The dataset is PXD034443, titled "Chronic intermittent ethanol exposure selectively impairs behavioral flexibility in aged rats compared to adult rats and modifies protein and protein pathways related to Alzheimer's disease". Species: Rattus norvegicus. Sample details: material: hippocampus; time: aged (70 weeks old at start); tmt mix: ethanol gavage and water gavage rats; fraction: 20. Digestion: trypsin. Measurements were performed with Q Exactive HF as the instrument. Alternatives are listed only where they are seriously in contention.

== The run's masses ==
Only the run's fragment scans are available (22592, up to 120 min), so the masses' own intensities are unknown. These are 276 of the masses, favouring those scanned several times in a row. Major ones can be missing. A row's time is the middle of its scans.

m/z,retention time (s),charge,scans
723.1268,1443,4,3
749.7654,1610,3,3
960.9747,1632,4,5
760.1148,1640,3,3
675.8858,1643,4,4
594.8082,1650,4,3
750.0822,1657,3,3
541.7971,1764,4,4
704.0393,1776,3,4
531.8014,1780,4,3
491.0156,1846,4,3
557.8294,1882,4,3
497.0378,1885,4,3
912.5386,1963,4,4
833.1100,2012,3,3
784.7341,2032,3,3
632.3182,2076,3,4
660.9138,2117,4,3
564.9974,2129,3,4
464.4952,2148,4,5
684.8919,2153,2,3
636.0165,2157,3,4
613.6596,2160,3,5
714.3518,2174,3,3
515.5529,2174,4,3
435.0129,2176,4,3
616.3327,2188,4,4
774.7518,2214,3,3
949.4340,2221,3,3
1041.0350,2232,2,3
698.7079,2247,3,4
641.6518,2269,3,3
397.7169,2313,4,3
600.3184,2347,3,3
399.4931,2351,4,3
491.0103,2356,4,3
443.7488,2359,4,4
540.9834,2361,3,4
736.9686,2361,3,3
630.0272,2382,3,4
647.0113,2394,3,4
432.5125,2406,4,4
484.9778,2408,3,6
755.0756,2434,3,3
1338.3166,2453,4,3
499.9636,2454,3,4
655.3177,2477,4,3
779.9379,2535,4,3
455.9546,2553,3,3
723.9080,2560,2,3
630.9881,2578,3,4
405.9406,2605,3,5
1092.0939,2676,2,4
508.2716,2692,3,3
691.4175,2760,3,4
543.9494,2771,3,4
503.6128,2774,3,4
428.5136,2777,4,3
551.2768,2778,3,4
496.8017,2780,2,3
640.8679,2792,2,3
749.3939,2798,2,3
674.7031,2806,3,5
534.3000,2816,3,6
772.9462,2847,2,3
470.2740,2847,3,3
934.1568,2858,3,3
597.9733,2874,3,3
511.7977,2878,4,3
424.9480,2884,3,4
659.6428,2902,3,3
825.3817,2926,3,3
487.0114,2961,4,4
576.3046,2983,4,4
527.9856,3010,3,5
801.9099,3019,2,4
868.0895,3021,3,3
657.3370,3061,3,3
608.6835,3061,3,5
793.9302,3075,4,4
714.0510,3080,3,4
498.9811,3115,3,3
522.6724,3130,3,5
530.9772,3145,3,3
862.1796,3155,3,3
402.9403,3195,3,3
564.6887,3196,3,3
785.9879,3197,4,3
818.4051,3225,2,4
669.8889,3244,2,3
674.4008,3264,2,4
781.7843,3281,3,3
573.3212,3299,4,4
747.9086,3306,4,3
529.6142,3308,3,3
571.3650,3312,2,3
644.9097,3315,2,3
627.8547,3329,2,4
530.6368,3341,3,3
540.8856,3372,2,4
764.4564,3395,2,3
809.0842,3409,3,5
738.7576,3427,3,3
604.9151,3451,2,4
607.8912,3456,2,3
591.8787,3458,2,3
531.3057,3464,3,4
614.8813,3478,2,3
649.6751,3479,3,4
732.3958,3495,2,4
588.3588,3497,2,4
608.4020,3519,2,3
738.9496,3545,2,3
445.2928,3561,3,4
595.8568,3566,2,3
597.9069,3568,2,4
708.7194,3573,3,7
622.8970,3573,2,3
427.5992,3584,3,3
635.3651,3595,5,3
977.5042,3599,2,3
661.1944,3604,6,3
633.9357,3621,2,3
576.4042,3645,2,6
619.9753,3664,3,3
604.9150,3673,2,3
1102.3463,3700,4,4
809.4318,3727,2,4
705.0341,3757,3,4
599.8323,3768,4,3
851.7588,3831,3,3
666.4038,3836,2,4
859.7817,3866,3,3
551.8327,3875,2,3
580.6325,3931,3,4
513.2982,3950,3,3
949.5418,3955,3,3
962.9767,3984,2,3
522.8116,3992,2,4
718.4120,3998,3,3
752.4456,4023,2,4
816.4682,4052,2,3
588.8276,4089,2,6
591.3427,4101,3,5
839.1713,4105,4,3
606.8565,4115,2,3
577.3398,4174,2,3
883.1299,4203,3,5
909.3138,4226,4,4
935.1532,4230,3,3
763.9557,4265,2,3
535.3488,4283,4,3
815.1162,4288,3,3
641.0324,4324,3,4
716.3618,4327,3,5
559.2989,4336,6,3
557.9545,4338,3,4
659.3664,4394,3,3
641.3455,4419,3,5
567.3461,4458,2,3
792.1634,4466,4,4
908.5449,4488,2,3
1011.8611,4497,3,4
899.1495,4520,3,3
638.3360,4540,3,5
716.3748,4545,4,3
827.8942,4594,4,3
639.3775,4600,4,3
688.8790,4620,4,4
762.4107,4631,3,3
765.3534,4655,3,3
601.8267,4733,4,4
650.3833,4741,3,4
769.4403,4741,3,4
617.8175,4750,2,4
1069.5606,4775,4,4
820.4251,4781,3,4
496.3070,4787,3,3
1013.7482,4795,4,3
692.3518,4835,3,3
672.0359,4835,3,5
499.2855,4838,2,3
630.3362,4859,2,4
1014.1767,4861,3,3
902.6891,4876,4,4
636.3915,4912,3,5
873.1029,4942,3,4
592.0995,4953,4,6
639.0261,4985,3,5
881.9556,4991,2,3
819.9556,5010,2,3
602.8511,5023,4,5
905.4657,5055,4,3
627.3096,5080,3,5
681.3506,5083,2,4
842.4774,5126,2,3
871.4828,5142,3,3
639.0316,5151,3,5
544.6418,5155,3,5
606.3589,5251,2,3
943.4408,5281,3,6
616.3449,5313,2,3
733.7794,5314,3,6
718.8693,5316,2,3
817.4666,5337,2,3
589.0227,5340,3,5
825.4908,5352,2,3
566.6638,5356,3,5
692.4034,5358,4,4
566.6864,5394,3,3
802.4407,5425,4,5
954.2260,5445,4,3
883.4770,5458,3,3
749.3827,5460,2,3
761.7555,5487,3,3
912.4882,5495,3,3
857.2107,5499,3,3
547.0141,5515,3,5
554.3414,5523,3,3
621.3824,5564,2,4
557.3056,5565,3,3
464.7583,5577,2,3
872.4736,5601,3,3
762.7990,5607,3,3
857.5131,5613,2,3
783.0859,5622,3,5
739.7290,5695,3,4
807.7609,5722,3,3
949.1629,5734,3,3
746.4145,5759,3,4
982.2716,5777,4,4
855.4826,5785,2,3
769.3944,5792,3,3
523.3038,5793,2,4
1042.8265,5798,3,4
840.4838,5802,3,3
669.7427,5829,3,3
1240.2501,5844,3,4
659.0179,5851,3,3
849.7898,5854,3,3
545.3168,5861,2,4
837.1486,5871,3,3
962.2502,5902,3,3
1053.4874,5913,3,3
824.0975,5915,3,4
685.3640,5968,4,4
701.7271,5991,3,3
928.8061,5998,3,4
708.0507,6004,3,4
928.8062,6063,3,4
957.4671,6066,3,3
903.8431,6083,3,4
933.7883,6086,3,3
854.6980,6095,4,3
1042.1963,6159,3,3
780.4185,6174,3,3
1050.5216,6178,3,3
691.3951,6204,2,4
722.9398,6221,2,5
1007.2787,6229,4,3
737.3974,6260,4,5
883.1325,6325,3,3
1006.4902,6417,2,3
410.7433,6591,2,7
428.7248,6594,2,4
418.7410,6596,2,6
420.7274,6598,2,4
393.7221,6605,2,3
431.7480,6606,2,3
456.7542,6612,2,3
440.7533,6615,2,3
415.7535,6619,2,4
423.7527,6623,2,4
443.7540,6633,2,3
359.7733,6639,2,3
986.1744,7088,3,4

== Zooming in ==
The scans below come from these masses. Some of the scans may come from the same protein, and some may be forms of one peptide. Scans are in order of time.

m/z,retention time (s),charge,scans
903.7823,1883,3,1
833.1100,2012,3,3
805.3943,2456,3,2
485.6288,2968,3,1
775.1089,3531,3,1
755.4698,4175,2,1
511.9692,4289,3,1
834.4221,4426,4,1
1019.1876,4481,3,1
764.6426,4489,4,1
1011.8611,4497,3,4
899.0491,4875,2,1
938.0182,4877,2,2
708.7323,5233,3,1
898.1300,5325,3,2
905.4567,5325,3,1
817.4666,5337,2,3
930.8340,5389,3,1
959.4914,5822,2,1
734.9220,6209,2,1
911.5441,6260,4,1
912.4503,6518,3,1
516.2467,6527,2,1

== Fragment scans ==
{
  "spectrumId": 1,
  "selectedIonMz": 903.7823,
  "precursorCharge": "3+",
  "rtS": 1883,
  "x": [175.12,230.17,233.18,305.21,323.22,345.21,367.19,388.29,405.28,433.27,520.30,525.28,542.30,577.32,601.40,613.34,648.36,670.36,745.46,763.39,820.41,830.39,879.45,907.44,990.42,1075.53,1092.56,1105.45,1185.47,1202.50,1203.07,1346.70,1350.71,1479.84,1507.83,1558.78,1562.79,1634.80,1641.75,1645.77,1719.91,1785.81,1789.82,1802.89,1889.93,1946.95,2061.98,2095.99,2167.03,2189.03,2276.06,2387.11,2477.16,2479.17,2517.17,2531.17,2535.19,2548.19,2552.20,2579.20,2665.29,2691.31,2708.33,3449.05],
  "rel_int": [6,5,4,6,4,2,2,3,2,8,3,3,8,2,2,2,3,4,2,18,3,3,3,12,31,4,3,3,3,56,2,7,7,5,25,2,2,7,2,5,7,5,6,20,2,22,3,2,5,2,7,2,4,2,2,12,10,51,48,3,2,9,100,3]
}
Peak identities: 175.12 [y1 +R]; 542.30 [y5]; 613.34 [y6 +A]; 670.36 [y7 +G]; 830.39 [y8 +C[Carbamidomethyl]]; 990.42 [y9 +C[Carbamidomethyl]]; 1105.45 [y10 +D]; 1202.50 [y11 +P]; 1634.80 [y12 +K[TMTpro]]; 1802.89 [y14 +PA]; 1889.93 [y15 +S]; 1946.95 [y16 +G]; 2061.98 [y17 +D]; 433.27 [b1 +[TMTpro]-Q]; 520.30 [b2 +S]; 577.32 [b3 +G]; 648.36 [b4 +A]; 763.39 [b5 +D]; 820.41 [b6 +G]; 907.44 [b7 +S]; 1075.53 [b9 +PA]; 1507.83 [b10 +K[TMTpro]]; 1719.91 [b12 +PD]; 525.28 [y5-NH3]; 1185.47 [y11-NH3]; 405.28 [a1]; 879.45 [a7]; 1479.84 [a10]; 601.40 [int(PAK[TMTpro])]; 305.21 [tag ion]
Ranked matches:
1. [TMTpro]-QSGADGSPAK[TMTpro]PDC[Carbamidomethyl]C[Carbamidomethyl]GAPNGVR: 99%
Protein: Sphingosine-1-phosphate phosphatase 1 (Sgpp1, Q99P55)

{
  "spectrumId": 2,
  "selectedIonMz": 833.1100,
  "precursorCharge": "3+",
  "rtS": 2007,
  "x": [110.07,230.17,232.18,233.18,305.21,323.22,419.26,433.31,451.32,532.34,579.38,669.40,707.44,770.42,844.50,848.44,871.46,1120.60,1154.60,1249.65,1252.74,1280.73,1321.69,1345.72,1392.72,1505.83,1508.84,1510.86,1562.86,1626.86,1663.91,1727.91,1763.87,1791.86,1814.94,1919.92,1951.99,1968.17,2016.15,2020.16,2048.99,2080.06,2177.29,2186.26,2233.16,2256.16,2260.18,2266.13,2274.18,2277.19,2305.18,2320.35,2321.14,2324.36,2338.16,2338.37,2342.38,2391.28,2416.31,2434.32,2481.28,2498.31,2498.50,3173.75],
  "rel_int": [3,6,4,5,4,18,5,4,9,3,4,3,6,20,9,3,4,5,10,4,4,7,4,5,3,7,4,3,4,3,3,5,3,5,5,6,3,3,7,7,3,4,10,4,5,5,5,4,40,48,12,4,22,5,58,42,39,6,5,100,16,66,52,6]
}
Peak identities: -
Ranked matches: unknown

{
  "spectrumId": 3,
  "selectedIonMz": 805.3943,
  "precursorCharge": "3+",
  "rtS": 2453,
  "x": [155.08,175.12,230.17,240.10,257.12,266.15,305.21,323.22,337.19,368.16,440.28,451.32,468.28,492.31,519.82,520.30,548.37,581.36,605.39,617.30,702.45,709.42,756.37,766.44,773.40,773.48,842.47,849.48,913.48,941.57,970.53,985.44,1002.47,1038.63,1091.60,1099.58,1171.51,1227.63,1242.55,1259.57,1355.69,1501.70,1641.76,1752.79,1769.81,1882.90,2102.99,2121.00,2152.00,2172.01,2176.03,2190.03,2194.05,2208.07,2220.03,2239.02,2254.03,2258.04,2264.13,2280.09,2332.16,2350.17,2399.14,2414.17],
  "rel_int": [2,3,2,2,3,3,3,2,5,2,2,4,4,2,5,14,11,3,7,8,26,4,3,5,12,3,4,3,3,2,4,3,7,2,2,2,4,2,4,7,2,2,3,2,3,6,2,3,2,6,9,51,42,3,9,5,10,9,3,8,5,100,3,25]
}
Peak identities: 175.12 [y1 +R]; 617.30 [y7]; 773.40 [y8 +R]; 1002.47 [y11 +GGD]; 1259.57 [y14 +AGE]; 1501.70 [y16 +LE]; 468.28 [b1 +[TMTpro]-Y]; 581.36 [b2 +L]; 709.42 [b3 +Q]; 766.44 [b4 +G]; 913.48 [b5 +M[Oxidation]]; 756.37 [y8-NH3]; 985.44 [y11-NH3]; 1171.51 [y13-NH3]; 1242.55 [y14-NH3]; 1641.76 [y18-CH4SO]; 1769.81 [y19-CH4SO]; 1882.90 [y20-CH4SO]; 849.48 [b5-CH4SO]; 1091.60 [b7-CH4SO]; 440.28 [a1]; 2414.17 [precursor]; 305.21 [tag ion]
Ranked matches:
1. [TMTpro]-YLQGM[Oxidation]LEAGEGGDRPGSGGSR: 99%
Protein: PDZ and LIM domain protein 4 (Pdlim4, P36202)

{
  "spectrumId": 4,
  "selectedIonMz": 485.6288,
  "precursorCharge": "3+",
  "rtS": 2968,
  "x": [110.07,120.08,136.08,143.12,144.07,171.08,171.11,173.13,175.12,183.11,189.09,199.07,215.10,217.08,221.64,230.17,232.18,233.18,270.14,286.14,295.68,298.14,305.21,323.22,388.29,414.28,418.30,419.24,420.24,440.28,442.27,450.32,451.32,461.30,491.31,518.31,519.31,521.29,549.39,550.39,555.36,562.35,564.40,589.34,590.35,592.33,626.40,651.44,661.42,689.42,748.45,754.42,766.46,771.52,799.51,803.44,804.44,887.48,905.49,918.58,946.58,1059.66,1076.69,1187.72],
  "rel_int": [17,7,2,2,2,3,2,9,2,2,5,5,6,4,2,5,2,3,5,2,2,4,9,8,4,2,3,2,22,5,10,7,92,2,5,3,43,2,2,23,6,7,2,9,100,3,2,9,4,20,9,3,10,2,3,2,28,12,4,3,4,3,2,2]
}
Peak identities: 451.32 [y1 +K[TMTpro]]; 550.39 [y2 +V]; 651.44 [y3 +T]; 766.46 [y4 +D]; 420.24 [b1 +[TMTpro]-D]; 519.31 [b2 +V]; 590.35 [b3 +A]; 689.42 [b4 +V]; 804.44 [b5 +D]; 905.49 [b6 +T]; 748.45 [y4-H2O]; 887.48 [b6-H2O]; 491.31 [a2]; 562.35 [a3]; 661.42 [a4]; 143.12 [int(VA-CO)]; 171.11 [int(VA)]; 189.09 [int(DT-CO)]; 199.07 [int(DT-H2O)]; 215.10 [int(VD)]; 217.08 [int(DT)]; 286.14 [int(AVD)]; 305.21 [tag ion]
Ranked matches:
1. [TMTpro]-DVAVDTVK[TMTpro]: 99%
Protein: Synaptojanin-1 (Synj1, Q62910)

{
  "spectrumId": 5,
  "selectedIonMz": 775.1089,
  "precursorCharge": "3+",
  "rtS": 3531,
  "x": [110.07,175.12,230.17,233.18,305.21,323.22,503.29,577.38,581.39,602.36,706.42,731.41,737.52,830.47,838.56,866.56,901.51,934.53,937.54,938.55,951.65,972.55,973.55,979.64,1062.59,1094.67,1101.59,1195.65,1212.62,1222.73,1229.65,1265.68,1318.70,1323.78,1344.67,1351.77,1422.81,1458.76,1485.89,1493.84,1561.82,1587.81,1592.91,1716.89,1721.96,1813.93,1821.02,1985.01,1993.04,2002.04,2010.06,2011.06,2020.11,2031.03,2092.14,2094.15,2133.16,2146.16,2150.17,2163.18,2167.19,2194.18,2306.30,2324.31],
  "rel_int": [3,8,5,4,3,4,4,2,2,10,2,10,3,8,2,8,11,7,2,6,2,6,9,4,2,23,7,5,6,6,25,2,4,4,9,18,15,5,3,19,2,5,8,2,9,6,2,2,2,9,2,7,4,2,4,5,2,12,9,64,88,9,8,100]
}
Peak identities: 175.12 [y1 +R]; 503.29 [y4 +SQL]; 602.36 [y5 +V]; 731.41 [y6 +E]; 830.47 [y7 +V]; 901.51 [y8 +A]; 972.55 [y9 +A]; 1101.59 [y10 +E]; 1229.65 [y11 +Q]; 1344.67 [y12 +D]; 737.52 [b1 +[TMTpro]-K[TMTpro]]; 866.56 [b2 +E]; 979.64 [b3 +I]; 1094.67 [b4 +D]; 1222.73 [b5 +Q]; 1351.77 [b6 +E]; 1422.81 [b7 +A]; 1493.84 [b8 +A]; 1592.91 [b9 +V]; 1721.96 [b10 +E]; 1821.02 [b11 +V]; 1212.62 [y11-NH3]; 838.56 [a2]; 951.65 [a3]; 1323.78 [a6]; 305.21 [tag ion]
Ranked matches:
1. [TMTpro]-K[TMTpro]EIDQEAAVEVSQLR: 99%
Protein: Cytochrome b-c1 complex subunit Rieske, mitochondrial (Uqcrfs1, P20788)

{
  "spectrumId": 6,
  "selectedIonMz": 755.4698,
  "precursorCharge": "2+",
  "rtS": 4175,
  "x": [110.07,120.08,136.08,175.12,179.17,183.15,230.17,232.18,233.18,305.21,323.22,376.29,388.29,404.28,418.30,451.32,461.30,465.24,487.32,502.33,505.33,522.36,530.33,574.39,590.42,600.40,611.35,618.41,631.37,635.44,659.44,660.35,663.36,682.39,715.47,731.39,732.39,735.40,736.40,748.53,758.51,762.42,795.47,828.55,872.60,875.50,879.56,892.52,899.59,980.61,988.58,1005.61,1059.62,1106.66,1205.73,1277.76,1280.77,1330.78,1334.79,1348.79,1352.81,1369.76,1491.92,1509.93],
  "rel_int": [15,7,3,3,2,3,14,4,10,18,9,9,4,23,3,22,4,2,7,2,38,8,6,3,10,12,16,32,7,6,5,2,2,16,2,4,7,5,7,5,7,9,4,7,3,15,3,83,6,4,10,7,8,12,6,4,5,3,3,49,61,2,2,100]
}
Peak identities: 451.32 [y1 +K[TMTpro]]; 611.35 [y2 +C[Carbamidomethyl]]; 682.39 [y3 +A]; 795.47 [y4 +L]; 892.52 [y5 +P]; 1005.61 [y6 +I]; 1106.66 [y7 +T]; 404.28 [b1 +[TMTpro]-V]; 505.33 [b2 +T]; 618.41 [b3 +I]; 715.47 [b4 +P]; 828.55 [b5 +L]; 899.59 [b6 +A]; 1059.62 [b7 +C[Carbamidomethyl]]; 875.50 [y5-NH3]; 988.58 [y6-NH3]; 487.32 [b2-H2O]; 600.40 [b3-H2O]; 376.29 [a1]; 590.42 [a3]; 1509.93 [precursor]; 305.21 [tag ion]
Ranked matches:
1. [TMTpro]-VTIPLAC[Carbamidomethyl]K[TMTpro]: 99%
Protein: Sphingosine-1-phosphate phosphatase 1 (Sgpp1, Q99P55)

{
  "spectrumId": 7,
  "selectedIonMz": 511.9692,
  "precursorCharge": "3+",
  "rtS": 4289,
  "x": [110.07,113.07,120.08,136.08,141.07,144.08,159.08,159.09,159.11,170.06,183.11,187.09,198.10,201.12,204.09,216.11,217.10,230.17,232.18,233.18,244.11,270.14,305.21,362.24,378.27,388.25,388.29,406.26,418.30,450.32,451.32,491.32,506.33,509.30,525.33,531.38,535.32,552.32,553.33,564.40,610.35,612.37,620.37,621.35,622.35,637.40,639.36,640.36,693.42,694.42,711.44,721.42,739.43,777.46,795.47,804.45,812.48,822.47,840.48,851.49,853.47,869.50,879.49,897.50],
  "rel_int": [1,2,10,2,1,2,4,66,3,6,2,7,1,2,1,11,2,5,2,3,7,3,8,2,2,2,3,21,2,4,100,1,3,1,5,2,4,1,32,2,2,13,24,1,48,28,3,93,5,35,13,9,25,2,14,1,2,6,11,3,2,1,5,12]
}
Peak identities: 451.32 [y1 +K[TMTpro]]; 637.40 [y2 +W]; 694.42 [y3 +G]; 795.47 [y4 +T]; 406.26 [b1 +[TMTpro]-T]; 553.33 [b2 +F]; 640.36 [b3 +S]; 739.43 [b4 +V]; 840.48 [b5 +T]; 897.50 [b6 +G]; 620.37 [y2-NH3]; 777.46 [y4-H2O]; 535.32 [b2-H2O]; 622.35 [b3-H2O]; 721.42 [b4-H2O]; 822.47 [b5-H2O]; 879.49 [b6-H2O]; 378.27 [a1]; 525.33 [a2]; 612.37 [a3]; 711.44 [a4]; 812.48 [a5]; 869.50 [a6]; 141.07 [int(TG-H2O)]; 159.08 [int(TG)]; 183.11 [int(VT-H2O)]; 201.12 [int(VT)]; 216.11 [int(GW-CO)]; 244.11 [int(GW)]; 120.08 [immonium F]; 159.09 [immonium W]; 305.21 [tag ion]
Ranked matches:
1. [TMTpro]-TFSVTGWK[TMTpro]: 99%
Protein: Kynurenine--oxoglutarate transaminase 3 (Kyat3, Q58FK9)

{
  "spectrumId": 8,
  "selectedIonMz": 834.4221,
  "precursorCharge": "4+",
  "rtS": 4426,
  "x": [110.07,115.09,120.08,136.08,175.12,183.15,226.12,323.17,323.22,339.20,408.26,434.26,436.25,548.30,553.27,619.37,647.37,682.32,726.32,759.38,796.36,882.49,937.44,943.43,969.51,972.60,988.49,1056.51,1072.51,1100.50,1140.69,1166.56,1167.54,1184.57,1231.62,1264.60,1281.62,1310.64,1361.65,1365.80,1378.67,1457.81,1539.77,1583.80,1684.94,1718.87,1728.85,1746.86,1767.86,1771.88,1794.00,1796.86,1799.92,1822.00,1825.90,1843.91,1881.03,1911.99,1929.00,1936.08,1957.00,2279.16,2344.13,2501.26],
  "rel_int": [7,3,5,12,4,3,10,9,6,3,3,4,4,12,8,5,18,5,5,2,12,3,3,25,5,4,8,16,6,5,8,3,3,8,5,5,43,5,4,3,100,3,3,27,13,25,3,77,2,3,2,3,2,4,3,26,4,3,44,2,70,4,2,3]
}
Peak identities: 175.12 [y1 +R]; 553.27 [y4 +SQY]; 682.32 [y5 +E]; 796.36 [y6 +N]; 943.43 [y7 +F]; 1056.51 [y8 +I]; 1184.57 [y9 +Q]; 1281.62 [y10 +P]; 1378.67 [y11 +P]; 434.26 [b1 +[TMTpro]-E]; 548.30 [b2 +N]; 647.37 [b3 +V]; 988.49 [b6 +PED]; 1231.62 [b8 +SR]; 1583.80 [b12]; 1746.86 [b13 +Y]; 1843.91 [b14 +P]; 1957.00 [b15 +L]; 2279.16 [b18 +PPQ]; 1166.56 [y9-H2O]; 1167.54 [y9-NH3]; 1264.60 [y10-NH3]; 1361.65 [y11-NH3]; 1728.85 [b13-H2O]; 1825.90 [b14-H2O]; 619.37 [a3]; 1718.87 [a13]; 1929.00 [a15]; 226.12 [int(PQ)]; 323.17 [int(PPQ)]; 339.20 [int(PQI)]; 436.25 [int(LPPQ)]; 120.08 [immonium F]; 136.08 [immonium Y]
Ranked matches:
1. [TMTpro]-ENVPEDSRPPTGYPLPPQIFNESQYR: 99%
Protein: SH3 domain-binding glutamic acid-rich-like protein 1 (Sh3bgrl, A0A8I6GHH3)

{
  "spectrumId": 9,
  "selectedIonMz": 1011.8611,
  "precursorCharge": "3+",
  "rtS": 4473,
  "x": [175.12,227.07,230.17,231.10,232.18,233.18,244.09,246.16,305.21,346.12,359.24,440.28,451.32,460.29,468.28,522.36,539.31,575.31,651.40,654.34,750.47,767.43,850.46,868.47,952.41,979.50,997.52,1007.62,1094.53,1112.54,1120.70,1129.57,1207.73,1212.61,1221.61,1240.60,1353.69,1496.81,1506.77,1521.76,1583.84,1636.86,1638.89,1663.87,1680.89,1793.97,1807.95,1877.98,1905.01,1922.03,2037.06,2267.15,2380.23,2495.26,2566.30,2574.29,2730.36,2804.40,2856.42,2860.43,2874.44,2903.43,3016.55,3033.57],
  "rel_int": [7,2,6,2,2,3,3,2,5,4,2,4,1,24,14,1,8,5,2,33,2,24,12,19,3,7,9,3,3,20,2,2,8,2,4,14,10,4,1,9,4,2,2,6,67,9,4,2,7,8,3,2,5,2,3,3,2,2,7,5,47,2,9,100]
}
Peak identities: 175.12 [y1 +R]; 246.16 [y2 +A]; 359.24 [y3 +I]; 460.29 [y4 +T]; 575.31 [y5 +D]; 1007.62 [y6 +K[TMTpro]]; 1120.70 [y7 +L]; 1207.73 [y8 +S]; 1496.81 [y10 +C[Carbamidomethyl]E]; 1583.84 [y11 +S]; 1680.89 [y12 +P]; 1793.97 [y13 +L]; 1922.03 [y14 +Q]; 2037.06 [y15 +D]; 2267.15 [y17 +TE]; 2380.23 [y18 +L]; 2495.26 [y19 +D]; 2566.30 [y20 +A]; 468.28 [b1 +[TMTpro]-Y]; 539.31 [b2 +A]; 654.34 [b3 +D]; 767.43 [b4 +L]; 868.47 [b5 +T]; 997.52 [b6 +E]; 1112.54 [b7 +D]; 1240.60 [b8 +Q]; 1353.69 [b9 +L]; 2574.29 [b17]; 1663.87 [y12-NH3]; 1905.01 [y14-NH3]; 850.46 [b5-H2O]; 979.50 [b6-H2O]; 1094.53 [b7-H2O]; 440.28 [a1]; 1212.61 [a8]; 3033.57 [precursor]; 231.10 [int(TE)]; 244.09 [int(DQ)]; 346.12 [int(TED)]; 305.21 [tag ion]
Ranked matches:
1. [TMTpro]-YADLTEDQLPSC[Carbamidomethyl]ESLK[TMTpro]DTIAR: 99%
Protein: Phosphoglycerate mutase 1 (Pgam1, P25113)

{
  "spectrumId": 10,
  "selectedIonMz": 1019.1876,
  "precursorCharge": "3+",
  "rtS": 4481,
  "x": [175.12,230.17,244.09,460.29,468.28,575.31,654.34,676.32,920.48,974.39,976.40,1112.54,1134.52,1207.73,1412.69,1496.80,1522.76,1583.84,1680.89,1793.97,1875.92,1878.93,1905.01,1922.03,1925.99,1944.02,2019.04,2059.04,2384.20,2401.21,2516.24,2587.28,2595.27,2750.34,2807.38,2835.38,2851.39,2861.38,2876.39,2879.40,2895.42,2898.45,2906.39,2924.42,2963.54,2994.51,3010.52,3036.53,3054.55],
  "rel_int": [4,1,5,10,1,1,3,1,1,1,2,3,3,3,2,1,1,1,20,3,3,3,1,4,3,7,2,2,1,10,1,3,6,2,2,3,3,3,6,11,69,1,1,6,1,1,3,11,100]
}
Relative to scan 9, the neutral mass is about 21.98 Da heavier. Shared peaks include scan 9's y4, y5, y8, y10, y11, y12, y13 and y14. Shifted by that mass: that scan's b7 to 1134.52, y15 to 2059.04.
Peak identities: 175.12 [y1 +R]; 460.29 [y4 +TIA]; 575.31 [y5 +D]; 1207.73 [y8 +SLK[TMTpro]]; 1496.80 [y10 +C[Carbamidomethyl]E]; 1583.84 [y11 +S]; 1680.89 [y12 +P]; 1793.97 [y13 +L]; 1922.03 [y14 +Q]; 2059.04 [y15 +D[Cation:Na]]; 468.28 [b1 +[TMTpro]-Y]; 654.34 [b3 +AD]; 1134.52 [b7]; 1905.01 [y14-NH3]; 2384.20 [y18-H2O]
Ranked matches:
1. [TMTpro]-YADLTEDQLPSC[Carbamidomethyl]ESLK[TMTpro]DTIAR plus a sodium ion in place of a proton (+21.982 Da), site not determined: 90%
Protein: Phosphoglycerate mutase 1 (Pgam1, P25113)

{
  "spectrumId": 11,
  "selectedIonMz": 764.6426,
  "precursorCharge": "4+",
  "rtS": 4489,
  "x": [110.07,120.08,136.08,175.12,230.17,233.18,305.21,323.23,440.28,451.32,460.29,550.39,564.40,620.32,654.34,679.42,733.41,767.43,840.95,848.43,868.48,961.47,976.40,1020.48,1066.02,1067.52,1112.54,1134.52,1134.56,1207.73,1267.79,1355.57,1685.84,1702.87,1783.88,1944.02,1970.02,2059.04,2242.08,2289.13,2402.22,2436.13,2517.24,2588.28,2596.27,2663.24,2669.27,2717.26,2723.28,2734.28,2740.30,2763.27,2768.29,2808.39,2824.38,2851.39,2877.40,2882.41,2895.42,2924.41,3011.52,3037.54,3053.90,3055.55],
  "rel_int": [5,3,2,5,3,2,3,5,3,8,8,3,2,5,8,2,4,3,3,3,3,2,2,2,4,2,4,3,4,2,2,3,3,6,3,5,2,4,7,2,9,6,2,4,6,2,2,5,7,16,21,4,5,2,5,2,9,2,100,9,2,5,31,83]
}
Same neutral mass as scan 10, at another charge and at about the same time. A modification may sit on another residue here, which would move the fragments between the two sites. Recurring here: that scan's b3, y1, y4, y8 and y15.
Peak identities: 175.12 [y1 +R]; 460.29 [y4 +TIA]; 1207.73 [y8]; 1702.87 [y12]; 1944.02 [y14 +QL]; 2059.04 [y15 +D]; 2289.13 [y17 +TE]; 2402.22 [y18 +L]; 2517.24 [y19 +D]; 2588.28 [y20 +A]; 654.34 [b3 +[TMTpro]-YAD]; 767.43 [b4 +L]; 868.48 [b5 +T]; 1112.54 [b7 +ED]; 2596.27 [b17]; 1685.84 [y12-NH3]; 440.28 [a1]; 3055.55 [precursor]; 136.08 [immonium Y]; 305.21 [tag ion]
Ranked matches:
1. [TMTpro]-YADLTEDQLPSC[Carbamidomethyl]ESLK[TMTpro]DTIAR, carrying a sodium ion in place of a proton (+21.982 Da) at an undetermined site: 90%
Protein: Phosphoglycerate mutase 1 (Pgam1, P25113)

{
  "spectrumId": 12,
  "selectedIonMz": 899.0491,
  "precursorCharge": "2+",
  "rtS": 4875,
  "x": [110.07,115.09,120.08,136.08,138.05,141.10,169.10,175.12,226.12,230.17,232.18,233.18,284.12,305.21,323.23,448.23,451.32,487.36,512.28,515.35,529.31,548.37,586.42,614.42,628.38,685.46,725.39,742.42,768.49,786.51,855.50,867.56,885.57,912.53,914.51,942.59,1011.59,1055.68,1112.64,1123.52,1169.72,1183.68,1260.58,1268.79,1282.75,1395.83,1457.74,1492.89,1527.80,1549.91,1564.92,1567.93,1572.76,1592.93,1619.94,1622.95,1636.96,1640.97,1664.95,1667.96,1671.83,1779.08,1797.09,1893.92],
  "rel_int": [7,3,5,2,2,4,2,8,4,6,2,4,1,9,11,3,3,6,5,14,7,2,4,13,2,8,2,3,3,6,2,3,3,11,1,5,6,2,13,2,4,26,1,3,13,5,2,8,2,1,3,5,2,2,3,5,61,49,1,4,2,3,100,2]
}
Peak identities: 175.12 [y1 +R]; 529.31 [y5]; 628.38 [y6 +V]; 742.42 [y7 +N]; 855.50 [y8 +L]; 912.53 [y9 +G]; 1011.59 [y10 +V]; 1112.64 [y11 +T]; 1183.68 [y12 +A]; 1282.75 [y13 +V]; 1395.83 [y14 +L]; 515.35 [b2 +[TMTpro]-PL]; 614.42 [b3 +V]; 685.46 [b4 +A]; 786.51 [b5 +T]; 885.57 [b6 +V]; 942.59 [b7 +G]; 1055.68 [b8 +L]; 1169.72 [b9 +N]; 1268.79 [b10 +V]; 512.28 [y5-NH3]; 725.39 [y7-NH3]; 768.49 [b5-H2O]; 867.56 [b6-H2O]; 487.36 [a2]; 586.42 [a3]; 1797.09 [precursor]; 305.21 [tag ion]
Ranked matches:
1. [TMTpro]-PLVATVGLNVPASVR: 99%
Protein: Cytochrome b-c1 complex subunit Rieske, mitochondrial (Uqcrfs1, P20788)

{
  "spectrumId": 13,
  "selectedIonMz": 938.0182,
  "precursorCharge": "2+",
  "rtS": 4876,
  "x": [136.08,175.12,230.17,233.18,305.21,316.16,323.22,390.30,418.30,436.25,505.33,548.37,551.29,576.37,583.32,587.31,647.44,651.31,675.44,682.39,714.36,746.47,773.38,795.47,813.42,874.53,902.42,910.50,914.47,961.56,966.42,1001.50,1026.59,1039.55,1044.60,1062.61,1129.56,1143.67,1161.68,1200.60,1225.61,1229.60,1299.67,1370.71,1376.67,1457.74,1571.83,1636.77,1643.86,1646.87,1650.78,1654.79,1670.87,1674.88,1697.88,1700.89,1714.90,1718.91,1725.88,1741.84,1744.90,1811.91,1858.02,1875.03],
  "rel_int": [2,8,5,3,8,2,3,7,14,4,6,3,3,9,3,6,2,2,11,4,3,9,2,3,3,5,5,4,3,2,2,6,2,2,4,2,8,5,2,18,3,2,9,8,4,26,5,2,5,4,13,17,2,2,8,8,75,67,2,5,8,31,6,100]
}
Peak identities: 175.12 [y1 +R]; 551.29 [y5]; 714.36 [y6 +Y]; 813.42 [y7 +V]; 914.47 [y8 +T]; 1001.50 [y9 +S]; 1129.56 [y10 +Q]; 1200.60 [y11 +A]; 1299.67 [y12 +V]; 1370.71 [y13 +A]; 1457.74 [y14 +S]; 418.30 [b1 +[TMTpro]-L]; 505.33 [b2 +S]; 576.37 [b3 +A]; 675.44 [b4 +V]; 746.47 [b5 +A]; 874.53 [b6 +Q]; 961.56 [b7 +S]; 1062.61 [b8 +T]; 1161.68 [b9 +V]; 316.16 [y3-NH3]; 1044.60 [b8-H2O]; 1143.67 [b9-H2O]; 390.30 [a1]; 548.37 [a3]; 647.44 [a4]; 1875.03 [precursor]; 136.08 [immonium Y]; 305.21 [tag ion]
Ranked matches:
1. [TMTpro]-LSAVAQSTVYAFSAR: 99%
Protein: Glutathione peroxidase 1 (Gpx1, P04041)

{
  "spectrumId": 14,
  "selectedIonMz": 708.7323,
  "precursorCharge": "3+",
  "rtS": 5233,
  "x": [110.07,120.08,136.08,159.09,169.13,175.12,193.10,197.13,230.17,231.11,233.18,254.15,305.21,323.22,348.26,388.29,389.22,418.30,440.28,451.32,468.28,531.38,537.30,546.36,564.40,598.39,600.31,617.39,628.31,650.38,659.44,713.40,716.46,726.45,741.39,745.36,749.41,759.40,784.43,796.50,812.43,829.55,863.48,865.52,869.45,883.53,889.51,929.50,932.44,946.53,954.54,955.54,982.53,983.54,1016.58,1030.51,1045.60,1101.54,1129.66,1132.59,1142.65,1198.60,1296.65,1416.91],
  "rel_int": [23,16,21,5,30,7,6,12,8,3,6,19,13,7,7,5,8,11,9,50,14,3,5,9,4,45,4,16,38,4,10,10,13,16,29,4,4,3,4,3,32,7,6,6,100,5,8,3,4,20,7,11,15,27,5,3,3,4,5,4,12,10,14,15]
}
Peak identities: 451.32 [y1 +K[TMTpro]]; 598.39 [y2 +F]; 726.45 [y3 +Q]; 889.51 [y4 +Y]; 946.53 [y5 +G]; 1045.60 [y6 +V]; 1142.65 [y7 +P]; 468.28 [b1 +[TMTpro]-Y]; 628.31 [b2 +C[Carbamidomethyl]]; 741.39 [b3 +L]; 812.43 [b4 +A]; 869.45 [b5 +G]; 982.53 [b6 +L]; 929.50 [y5-NH3]; 440.28 [a1]; 600.31 [a2]; 713.40 [a3]; 784.43 [a4]; 954.54 [a6]; 169.13 [int(PV-CO)]; 197.13 [int(PV)]; 254.15 [int(PVG)]; 120.08 [immonium F]; 136.08 [immonium Y]; 305.21 [tag ion]
Ranked matches:
1. [TMTpro]-YC[Carbamidomethyl]LAGLPVGYQFK[TMTpro]: 99%
Protein: Sidekick cell adhesion molecule 2 (Sdk2, A0A0G2K999)

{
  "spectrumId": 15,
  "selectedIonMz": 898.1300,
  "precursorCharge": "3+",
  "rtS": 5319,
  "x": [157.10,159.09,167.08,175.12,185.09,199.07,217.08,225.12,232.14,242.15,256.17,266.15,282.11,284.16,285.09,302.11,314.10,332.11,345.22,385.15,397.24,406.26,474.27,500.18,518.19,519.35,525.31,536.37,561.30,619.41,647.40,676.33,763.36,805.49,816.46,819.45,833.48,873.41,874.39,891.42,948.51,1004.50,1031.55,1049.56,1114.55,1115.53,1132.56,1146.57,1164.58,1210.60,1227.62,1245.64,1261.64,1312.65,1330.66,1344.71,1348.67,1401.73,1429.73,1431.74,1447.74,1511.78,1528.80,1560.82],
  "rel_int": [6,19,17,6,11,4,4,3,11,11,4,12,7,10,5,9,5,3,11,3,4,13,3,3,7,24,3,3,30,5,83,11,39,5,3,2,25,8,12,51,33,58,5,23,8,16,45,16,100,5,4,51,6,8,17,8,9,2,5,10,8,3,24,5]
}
Peak identities: 175.12 [y1 +R]; 232.14 [y2 +G]; 345.22 [y3 +L]; 474.27 [y4 +E]; 561.30 [y5 +S]; 676.33 [y6 +D]; 763.36 [y7 +S]; 891.42 [y8 +Q]; 1004.50 [y9 +L]; 1132.56 [y10 +Q]; 1245.64 [y11 +L]; 1344.71 [y12 +V]; 1431.74 [y13 +S]; 1528.80 [y14 +P]; 406.26 [b1 +[TMTpro]-T]; 519.35 [b2 +L]; 647.40 [b3 +Q]; 833.48 [b4 +W]; 948.51 [b5 +D]; 1049.56 [b6 +T]; 1164.58 [b7 +D]; 1261.64 [b8 +P]; 1348.67 [b9 +S]; 1447.74 [b10 +V]; 1560.82 [b11 +L]; 873.41 [y8-H2O]; 874.39 [y8-NH3]; 1114.55 [y10-H2O]; 1115.53 [y10-NH3]; 1227.62 [y11-H2O]; 1511.78 [y14-NH3]; 816.46 [b4-NH3]; 1031.55 [b6-H2O]; 1146.57 [b7-H2O]; 1330.66 [b9-H2O]; 1429.73 [b10-H2O]; 619.41 [a3]; 805.49 [a4]; 157.10 [int(PS-CO)]; 167.08 [int(PS-H2O)]; 185.09 [int(PS)]; 199.07 [int(DT-H2O)]; 217.08 [int(DT)]; 242.15 [int(LQ)]; 266.15 [int(PSV-H2O)]; 284.16 [int(PSV)]; 302.11 [int(WD)]; 314.10 [int(DTD-H2O)]; 332.11 [int(DTD)]; 397.24 [int(PSVL)]; 518.19 [int(WDTD)]; 525.31 [int(PSVLQ)]; 159.09 [immonium W]
Ranked matches:
1. [TMTpro]-TLQWDTDPSVLQLQSDSELGR: 99%
Protein: Cytoplasmic dynein 1 intermediate chain 1 (Dync1i1, Q63100)

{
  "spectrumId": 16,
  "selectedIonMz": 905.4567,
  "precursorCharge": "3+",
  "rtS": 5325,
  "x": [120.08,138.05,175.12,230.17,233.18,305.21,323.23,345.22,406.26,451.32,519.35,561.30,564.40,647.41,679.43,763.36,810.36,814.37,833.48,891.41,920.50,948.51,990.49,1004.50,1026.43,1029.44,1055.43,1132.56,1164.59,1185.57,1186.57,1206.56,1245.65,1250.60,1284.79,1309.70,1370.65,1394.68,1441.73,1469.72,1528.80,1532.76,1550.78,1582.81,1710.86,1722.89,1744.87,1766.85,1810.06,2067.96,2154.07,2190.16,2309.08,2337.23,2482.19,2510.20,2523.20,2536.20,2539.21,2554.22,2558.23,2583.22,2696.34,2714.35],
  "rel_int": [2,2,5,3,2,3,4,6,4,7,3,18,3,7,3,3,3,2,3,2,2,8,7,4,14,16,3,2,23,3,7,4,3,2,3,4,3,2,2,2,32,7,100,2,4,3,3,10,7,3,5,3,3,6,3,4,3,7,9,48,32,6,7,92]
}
Relative to scan 15, this peptide measures about 21.98 Da heavier. The peaks in common include that scan's y3, y5, y7, y8, y9, y10, y11 and y14. Shifted by that mass: that scan's b7 to 1186.57, b9 to 1370.65, b10 to 1469.72, b11 to 1582.81.
Peak identities: 175.12 [y1 +R]; 345.22 [y3 +LG]; 561.30 [y5 +SE]; 763.36 [y7 +SD]; 891.41 [y8 +Q]; 1004.50 [y9 +L]; 1132.56 [y10 +Q]; 1245.65 [y11 +L]; 1528.80 [y14 +PSV]; 1766.85 [y16 +TD[Cation:Na]]; 2067.96 [y18 +WD]; 406.26 [b1 +[TMTpro]-T]; 519.35 [b2 +L]; 647.41 [b3 +Q]; 833.48 [b4 +W]; 948.51 [b5 +D]; 1186.57 [b7 +TD[Cation:Na]]; 1370.65 [b9 +PS]; 1469.72 [b10 +V]; 1582.81 [b11 +L]; 1710.86 [b12 +Q]; 2154.07 [b16]; 2523.20 [b20-NH3]; 1441.73 [a10]; 2714.35 [precursor]; 305.21 [tag ion]
Ranked matches:
1. [TMTpro]-TLQWDTDPSVLQLQSDSELGR, carrying a sodium ion in place of a proton (+21.982 Da) at an undetermined site: 90%
Protein: Cytoplasmic dynein 1 intermediate chain 1 (Dync1i1, Q63100)

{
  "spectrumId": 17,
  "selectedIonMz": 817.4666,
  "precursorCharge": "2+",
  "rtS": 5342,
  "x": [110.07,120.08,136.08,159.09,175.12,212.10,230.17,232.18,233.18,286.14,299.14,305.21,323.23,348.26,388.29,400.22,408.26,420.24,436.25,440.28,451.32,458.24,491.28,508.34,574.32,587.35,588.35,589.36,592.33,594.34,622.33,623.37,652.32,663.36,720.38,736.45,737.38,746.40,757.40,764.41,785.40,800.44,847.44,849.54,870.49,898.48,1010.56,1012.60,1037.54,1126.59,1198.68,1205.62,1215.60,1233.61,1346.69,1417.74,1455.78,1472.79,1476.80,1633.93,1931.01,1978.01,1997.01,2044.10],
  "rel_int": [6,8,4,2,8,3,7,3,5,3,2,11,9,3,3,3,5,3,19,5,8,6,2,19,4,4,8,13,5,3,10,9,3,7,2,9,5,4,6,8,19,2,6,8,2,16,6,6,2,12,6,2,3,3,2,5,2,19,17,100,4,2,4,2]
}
Peak identities: 451.32 [y1 +K[TMTpro]]; 508.34 [y2 +G]; 623.37 [y3 +D]; 736.45 [y4 +L]; 849.54 [y5 +L]; 1012.60 [y6 +Y]; 1198.68 [y7 +W]; 436.25 [b1 +[TMTpro]-M]; 622.33 [b2 +W]; 785.40 [b3 +Y]; 898.48 [b4 +L]; 1126.59 [b6 +LD]; 408.26 [a1]; 594.34 [a2]; 757.40 [a3]; 870.49 [a4]; 1633.93 [precursor]; 286.14 [int(LDG)]; 136.08 [immonium Y]; 159.09 [immonium W]; 305.21 [tag ion]
Ranked matches:
1. [TMTpro]-MWYLLDGK[TMTpro]: 99%
Protein: Large ribosomal subunit protein uL13m (Mrpl13, F7FDQ1)

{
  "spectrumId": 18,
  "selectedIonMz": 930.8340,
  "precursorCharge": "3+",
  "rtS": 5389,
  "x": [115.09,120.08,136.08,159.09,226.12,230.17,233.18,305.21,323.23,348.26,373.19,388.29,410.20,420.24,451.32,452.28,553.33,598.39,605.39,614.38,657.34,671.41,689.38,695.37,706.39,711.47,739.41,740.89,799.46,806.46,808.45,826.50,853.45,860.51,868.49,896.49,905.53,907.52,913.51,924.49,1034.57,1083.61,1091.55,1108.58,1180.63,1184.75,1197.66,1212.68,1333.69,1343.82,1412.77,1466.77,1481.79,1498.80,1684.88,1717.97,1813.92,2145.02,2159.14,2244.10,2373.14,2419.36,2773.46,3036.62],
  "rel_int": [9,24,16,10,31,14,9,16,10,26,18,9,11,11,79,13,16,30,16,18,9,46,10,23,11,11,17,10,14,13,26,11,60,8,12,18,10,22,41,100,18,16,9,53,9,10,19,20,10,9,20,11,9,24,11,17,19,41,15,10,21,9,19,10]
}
Peak identities: 451.32 [y1 +K[TMTpro]]; 614.38 [y2 +Y]; 671.41 [y3 +G]; 799.46 [y4 +Q]; 913.51 [y5 +N]; 1083.61 [y7 +GI]; 1197.66 [y8 +N]; 452.28 [b1 +[TMTpro]-F]; 553.33 [b2 +T]; 739.41 [b3 +W]; 853.45 [b4 +N]; 924.49 [b5 +A]; 1108.58 [b7 +PS]; 1333.69 [b9 +PQ]; 1180.63 [y8-NH3]; 1091.55 [b7-NH3]; 896.49 [a5]; 226.12 [int(PQ)]; 373.19 [int(PQF)]; 410.20 [int(PSPQ)]; 657.34 [int(PQFING)]; 120.08 [immonium F]; 136.08 [immonium Y]; 159.09 [immonium W]; 305.21 [tag ion]
Ranked matches:
1. [TMTpro]-FTWNAPSPQFINGINQGYK[TMTpro]: 99%
Protein: Sidekick cell adhesion molecule 2 (Sdk2, A0A0G2K999)

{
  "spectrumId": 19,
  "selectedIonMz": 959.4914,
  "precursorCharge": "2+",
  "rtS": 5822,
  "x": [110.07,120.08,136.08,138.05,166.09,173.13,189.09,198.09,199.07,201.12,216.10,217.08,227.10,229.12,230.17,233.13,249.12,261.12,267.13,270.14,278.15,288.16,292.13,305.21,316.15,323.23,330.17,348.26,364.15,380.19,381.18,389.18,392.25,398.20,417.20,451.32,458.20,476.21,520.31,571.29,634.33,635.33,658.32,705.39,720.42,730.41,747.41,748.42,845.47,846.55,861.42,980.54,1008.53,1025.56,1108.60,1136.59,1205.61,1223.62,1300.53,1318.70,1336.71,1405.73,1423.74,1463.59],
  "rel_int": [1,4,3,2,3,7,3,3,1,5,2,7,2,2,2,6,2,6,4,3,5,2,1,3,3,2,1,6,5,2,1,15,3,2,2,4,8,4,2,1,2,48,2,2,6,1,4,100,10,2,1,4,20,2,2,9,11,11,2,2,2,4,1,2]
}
Peak identities: 166.09 [y1 +F]; 267.13 [y2 +T]; 392.25 [b1 +[TMTpro]-S]; 520.31 [b2 +Q]; 635.33 [b3 +D]; 748.42 [b4 +L]; 845.47 [b5 +P]; 1008.53 [b6 +Y]; 1136.59 [b7 +Q]; 1223.62 [b8 +S]; 1336.71 [b9 +L]; 1423.74 [b10 +S]; 249.12 [y2-H2O]; 364.15 [y3-H2O]; 730.41 [b4-H2O]; 1205.61 [b8-H2O]; 1318.70 [b9-H2O]; 1405.73 [b10-H2O]; 720.42 [a4]; 980.54 [a6]; 1108.60 [a7]; 173.13 [int(SL-CO)]; 189.09 [int(DT-CO)]; 198.09 [int(QS-H2O)]; 199.07 [int(DT-H2O)]; 201.12 [int(SL)]; 216.10 [int(QS)]; 217.08 [int(DT)]; 229.12 [int(DL)]; 233.13 [int(PY-CO)]; 261.12 [int(PY)]; 270.14 [int(SLS-H2O)]; 288.16 [int(SLS)]; 292.13 [int(YQ)]; 316.15 [int(SID)]; 330.17 [int(IDT)]; 389.18 [int(PYQ)]; 417.20 [int(SIDT)]; 476.21 [int(PYQS)]; 120.08 [immonium F]; 136.08 [immonium Y]; 305.21 [tag ion]
Ranked matches:
1. [TMTpro]-SQDLPYQSLSIDTF: 99%
Protein: Leucine-rich glioma-inactivated protein 1 (Lgi1, Q8K4Y5)

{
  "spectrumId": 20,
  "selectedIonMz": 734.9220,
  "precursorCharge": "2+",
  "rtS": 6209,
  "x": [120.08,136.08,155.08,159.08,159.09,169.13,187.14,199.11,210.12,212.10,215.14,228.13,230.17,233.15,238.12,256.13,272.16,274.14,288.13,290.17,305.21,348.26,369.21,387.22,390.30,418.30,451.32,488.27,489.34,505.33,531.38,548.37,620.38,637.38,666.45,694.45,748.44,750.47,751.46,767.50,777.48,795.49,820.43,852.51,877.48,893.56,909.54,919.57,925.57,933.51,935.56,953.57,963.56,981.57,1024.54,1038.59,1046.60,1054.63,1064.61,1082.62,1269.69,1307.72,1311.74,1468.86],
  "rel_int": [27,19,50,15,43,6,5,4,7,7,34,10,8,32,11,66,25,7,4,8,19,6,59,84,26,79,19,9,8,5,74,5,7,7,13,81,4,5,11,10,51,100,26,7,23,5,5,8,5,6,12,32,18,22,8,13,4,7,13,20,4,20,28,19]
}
Peak identities: 233.15 [y2 +TL]; 290.17 [y3 +G]; 387.22 [y4 +P]; 488.27 [y5 +T]; 418.30 [b1 +[TMTpro]-I]; 531.38 [b2 +L]; 694.45 [b3 +Y]; 795.49 [b4 +T]; 981.57 [b5 +W]; 1082.62 [b6 +T]; 215.14 [y2-H2O]; 272.16 [y3-H2O]; 369.21 [y4-H2O]; 777.48 [b4-H2O]; 963.56 [b5-H2O]; 1064.61 [b6-H2O]; 390.30 [a1]; 666.45 [a3]; 767.50 [a4]; 953.57 [a5]; 1054.63 [a6]; 155.08 [int(PG)]; 159.08 [int(GT)]; 199.11 [int(TP)]; 238.12 [int(TPG-H2O)]; 256.13 [int(TPG)]; 288.13 [int(TW)]; 136.08 [immonium Y]; 159.09 [immonium W]; 305.21 [tag ion]
Ranked matches:
1. [TMTpro]-ILYTWTPGTL: 99%
Protein: Synaptojanin-1 (Synj1, Q62910)

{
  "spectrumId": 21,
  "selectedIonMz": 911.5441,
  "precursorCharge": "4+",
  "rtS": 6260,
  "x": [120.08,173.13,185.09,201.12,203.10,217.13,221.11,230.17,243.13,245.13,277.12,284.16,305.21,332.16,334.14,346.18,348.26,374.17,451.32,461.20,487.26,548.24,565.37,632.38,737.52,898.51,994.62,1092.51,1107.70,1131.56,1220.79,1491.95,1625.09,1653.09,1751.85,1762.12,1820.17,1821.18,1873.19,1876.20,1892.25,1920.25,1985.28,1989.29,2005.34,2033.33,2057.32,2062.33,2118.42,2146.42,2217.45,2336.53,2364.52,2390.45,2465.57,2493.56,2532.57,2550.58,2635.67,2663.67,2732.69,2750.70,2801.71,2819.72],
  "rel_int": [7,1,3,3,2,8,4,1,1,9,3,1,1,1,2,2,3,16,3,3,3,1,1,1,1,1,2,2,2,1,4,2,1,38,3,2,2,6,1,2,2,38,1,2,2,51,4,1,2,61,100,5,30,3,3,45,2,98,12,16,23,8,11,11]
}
Peak identities: 221.11 [y2 +TT]; 737.52 [b1 +[TMTpro]-K[TMTpro]]; 994.62 [b3 +QE]; 1107.70 [b4 +L]; 1220.79 [b5 +L]; 1653.09 [b6 +K[TMTpro]]; 1821.18 [b8 +PA]; 1920.25 [b9 +V]; 2033.33 [b10 +I]; 2146.42 [b11 +L]; 2217.45 [b12 +A]; 2364.52 [b13 +F]; 2493.56 [b14 +E]; 2550.58 [b15 +G]; 2663.67 [b16 +I]; 2750.70 [b17 +S]; 203.10 [y2-H2O]; 2532.57 [b15-H2O]; 2732.69 [b17-H2O]; 2819.72 [b18-H2O]; 1625.09 [a6]; 1892.25 [a9]; 2005.34 [a10]; 2118.42 [a11]; 2336.53 [a13]; 2465.57 [a14]; 2635.67 [a16]; 173.13 [int(IS-CO)]; 185.09 [int(SP)]; 201.12 [int(IS)]; 217.13 [int(PF-CO)]; 243.13 [int(EL)]; 245.13 [int(PF)]; 277.12 [int(FE)]; 332.16 [int(SPF)]; 334.14 [int(FEG)]; 374.17 [int(PFE)]; 461.20 [int(SPFE)]; 487.26 [int(PFEI)]; 565.37 [int(PAVILA)]; 120.08 [immonium F]; 305.21 [tag ion]
Ranked matches:
1. [TMTpro]-K[TMTpro]QELLK[TMTpro]PAVILAFEGISSPFEIVTT: 99%
Protein: Neutral ceramidase (Asah2, Q91XT9)

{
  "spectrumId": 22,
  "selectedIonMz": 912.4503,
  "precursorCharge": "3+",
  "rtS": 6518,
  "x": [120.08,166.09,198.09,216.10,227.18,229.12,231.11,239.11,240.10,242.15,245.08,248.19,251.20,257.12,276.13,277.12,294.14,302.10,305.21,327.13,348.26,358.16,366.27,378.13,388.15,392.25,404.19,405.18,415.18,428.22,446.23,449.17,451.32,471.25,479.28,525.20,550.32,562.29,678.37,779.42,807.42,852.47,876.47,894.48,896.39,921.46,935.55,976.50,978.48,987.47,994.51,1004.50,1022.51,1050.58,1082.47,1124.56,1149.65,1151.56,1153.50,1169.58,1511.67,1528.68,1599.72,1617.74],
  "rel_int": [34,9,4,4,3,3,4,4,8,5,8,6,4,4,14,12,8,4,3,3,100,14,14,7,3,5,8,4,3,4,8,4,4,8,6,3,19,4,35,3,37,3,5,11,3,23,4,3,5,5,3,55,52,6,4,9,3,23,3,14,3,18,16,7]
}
Peak identities: 166.09 [y1 +F]; 294.14 [y2 +Q]; 392.25 [b1 +[TMTpro]-S]; 479.28 [b2 +S]; 550.32 [b3 +A]; 678.37 [b4 +Q]; 807.42 [b5 +E]; 921.46 [b6 +N]; 1022.51 [b7 +T]; 1169.58 [b8 +F]; 1617.74 [b12]; 276.13 [y2-H2O]; 277.12 [y2-NH3]; 404.19 [y3-H2O]; 405.18 [y3-NH3]; 1004.50 [b7-H2O]; 1151.56 [b8-H2O]; 1528.68 [b11-H2O]; 1599.72 [b12-H2O]; 779.42 [a5]; 994.51 [a7]; 198.09 [int(NT-H2O)]; 216.10 [int(NT)]; 227.18 [int(LI)]; 229.12 [int(ID)]; 242.15 [int(LQ)]; 245.08 [int(DE)]; 257.12 [int(QQ)]; 302.10 [int(DDA)]; 358.16 [int(IDE)]; 378.13 [int(FDD)]; 415.18 [int(DDAL)]; 449.17 [int(FDDA)]; 471.25 [int(LIDE)]; 525.20 [int(FFDD)]; 120.08 [immonium F]; 305.21 [tag ion]
Ranked matches:
1. [TMTpro]-SSAQENTFFDDALIDELLQQF: 99%
Protein: Synaptojanin-1 (Synj1, Q62910)

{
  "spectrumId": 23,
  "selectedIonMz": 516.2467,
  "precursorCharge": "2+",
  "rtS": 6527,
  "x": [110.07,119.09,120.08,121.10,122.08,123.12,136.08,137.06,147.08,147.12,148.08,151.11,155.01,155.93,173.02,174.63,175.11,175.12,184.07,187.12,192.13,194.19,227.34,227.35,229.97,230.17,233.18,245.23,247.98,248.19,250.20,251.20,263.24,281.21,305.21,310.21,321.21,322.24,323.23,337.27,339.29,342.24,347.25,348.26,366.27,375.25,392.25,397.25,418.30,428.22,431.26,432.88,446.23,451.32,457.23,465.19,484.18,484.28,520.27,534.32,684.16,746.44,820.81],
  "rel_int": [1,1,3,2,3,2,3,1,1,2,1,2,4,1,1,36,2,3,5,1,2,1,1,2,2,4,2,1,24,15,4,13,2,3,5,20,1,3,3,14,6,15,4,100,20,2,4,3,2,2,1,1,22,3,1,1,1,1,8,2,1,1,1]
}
Peak identities: -
Ranked matches: no reliable match

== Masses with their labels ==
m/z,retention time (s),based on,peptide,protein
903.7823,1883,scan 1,[TMTpro]-QSGADGSPAK[TMTpro]PDC[Carbamidomethyl]C[Carbamidomethyl]GAPNGVR,Sgpp1
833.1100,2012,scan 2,not assigned,-
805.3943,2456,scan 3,[TMTpro]-YLQGM[Oxidation]LEAGEGGDRPGSGGSR,Pdlim4
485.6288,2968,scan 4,[TMTpro]-DVAVDTVK[TMTpro],Synj1
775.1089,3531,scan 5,[TMTpro]-K[TMTpro]EIDQEAAVEVSQLR,Uqcrfs1
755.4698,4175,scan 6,[TMTpro]-VTIPLAC[Carbamidomethyl]K[TMTpro],Sgpp1
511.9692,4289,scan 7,[TMTpro]-TFSVTGWK[TMTpro],Kyat3
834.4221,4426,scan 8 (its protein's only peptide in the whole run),[TMTpro]-ENVPEDSRPPTGYPLPPQIFNESQYR,Sh3bgrl (rests on one peptide)
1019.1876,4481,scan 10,"[TMTpro]-YADLTEDQLPSC[Carbamidomethyl]ESLK[TMTpro]DTIAR, carrying a sodium ion in place of a proton (+21.982 Da) at an undetermined site",Pgam1
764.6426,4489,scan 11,"[TMTpro]-YADLTEDQLPSC[Carbamidomethyl]ESLK[TMTpro]DTIAR, carrying a sodium ion in place of a proton (+21.982 Da) at an undetermined site",Pgam1
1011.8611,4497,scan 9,[TMTpro]-YADLTEDQLPSC[Carbamidomethyl]ESLK[TMTpro]DTIAR,Pgam1
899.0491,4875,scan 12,[TMTpro]-PLVATVGLNVPASVR,Uqcrfs1
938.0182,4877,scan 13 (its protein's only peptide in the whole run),[TMTpro]-LSAVAQSTVYAFSAR,Gpx1 (rests on one peptide)
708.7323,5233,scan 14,[TMTpro]-YC[Carbamidomethyl]LAGLPVGYQFK[TMTpro],Sdk2
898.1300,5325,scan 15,[TMTpro]-TLQWDTDPSVLQLQSDSELGR,Dync1i1
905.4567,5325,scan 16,[TMTpro]-TLQWDTDPSVLQLQSDSELGR with a sodium ion in place of a proton (+21.982 Da); the site is not settled,Dync1i1
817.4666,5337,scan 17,[TMTpro]-MWYLLDGK[TMTpro],Mrpl13
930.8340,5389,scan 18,[TMTpro]-FTWNAPSPQFINGINQGYK[TMTpro],Sdk2
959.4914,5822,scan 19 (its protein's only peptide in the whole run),[TMTpro]-SQDLPYQSLSIDTF,Lgi1 (rests on one peptide)
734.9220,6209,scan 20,[TMTpro]-ILYTWTPGTL,Synj1
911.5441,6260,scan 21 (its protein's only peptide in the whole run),[TMTpro]-K[TMTpro]QELLK[TMTpro]PAVILAFEGISSPFEIVTT,Asah2 (rests on one peptide)
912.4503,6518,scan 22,[TMTpro]-SSAQENTFFDDALIDELLQQF,Synj1
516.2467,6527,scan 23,not assigned,-

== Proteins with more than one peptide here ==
- Scans 1 and 6: 2 peptides of Sphingosine-1-phosphate phosphatase 1 (Sgpp1, Q99P55). These scans cover residues 59-79 and 375-382 of its 430 residues.
- Scans 4, 20 and 22: 3 peptides of Synaptojanin-1 (Synj1, Q62910). These scans cover residues 652-659, 837-846 and 902-922 of its 1574 residues.
- Scans 5 and 12: 2 peptides of Cytochrome b-c1 complex subunit Rieske, mitochondrial (Uqcrfs1, P20788). These scans cover residues 63-77 and 182-196 of its 274 residues.
- Scans 14 and 18: 2 peptides of Sidekick cell adhesion molecule 2 (Sdk2, A0A0G2K999). These scans cover residues 733-745 and 813-831 of its 2175 residues.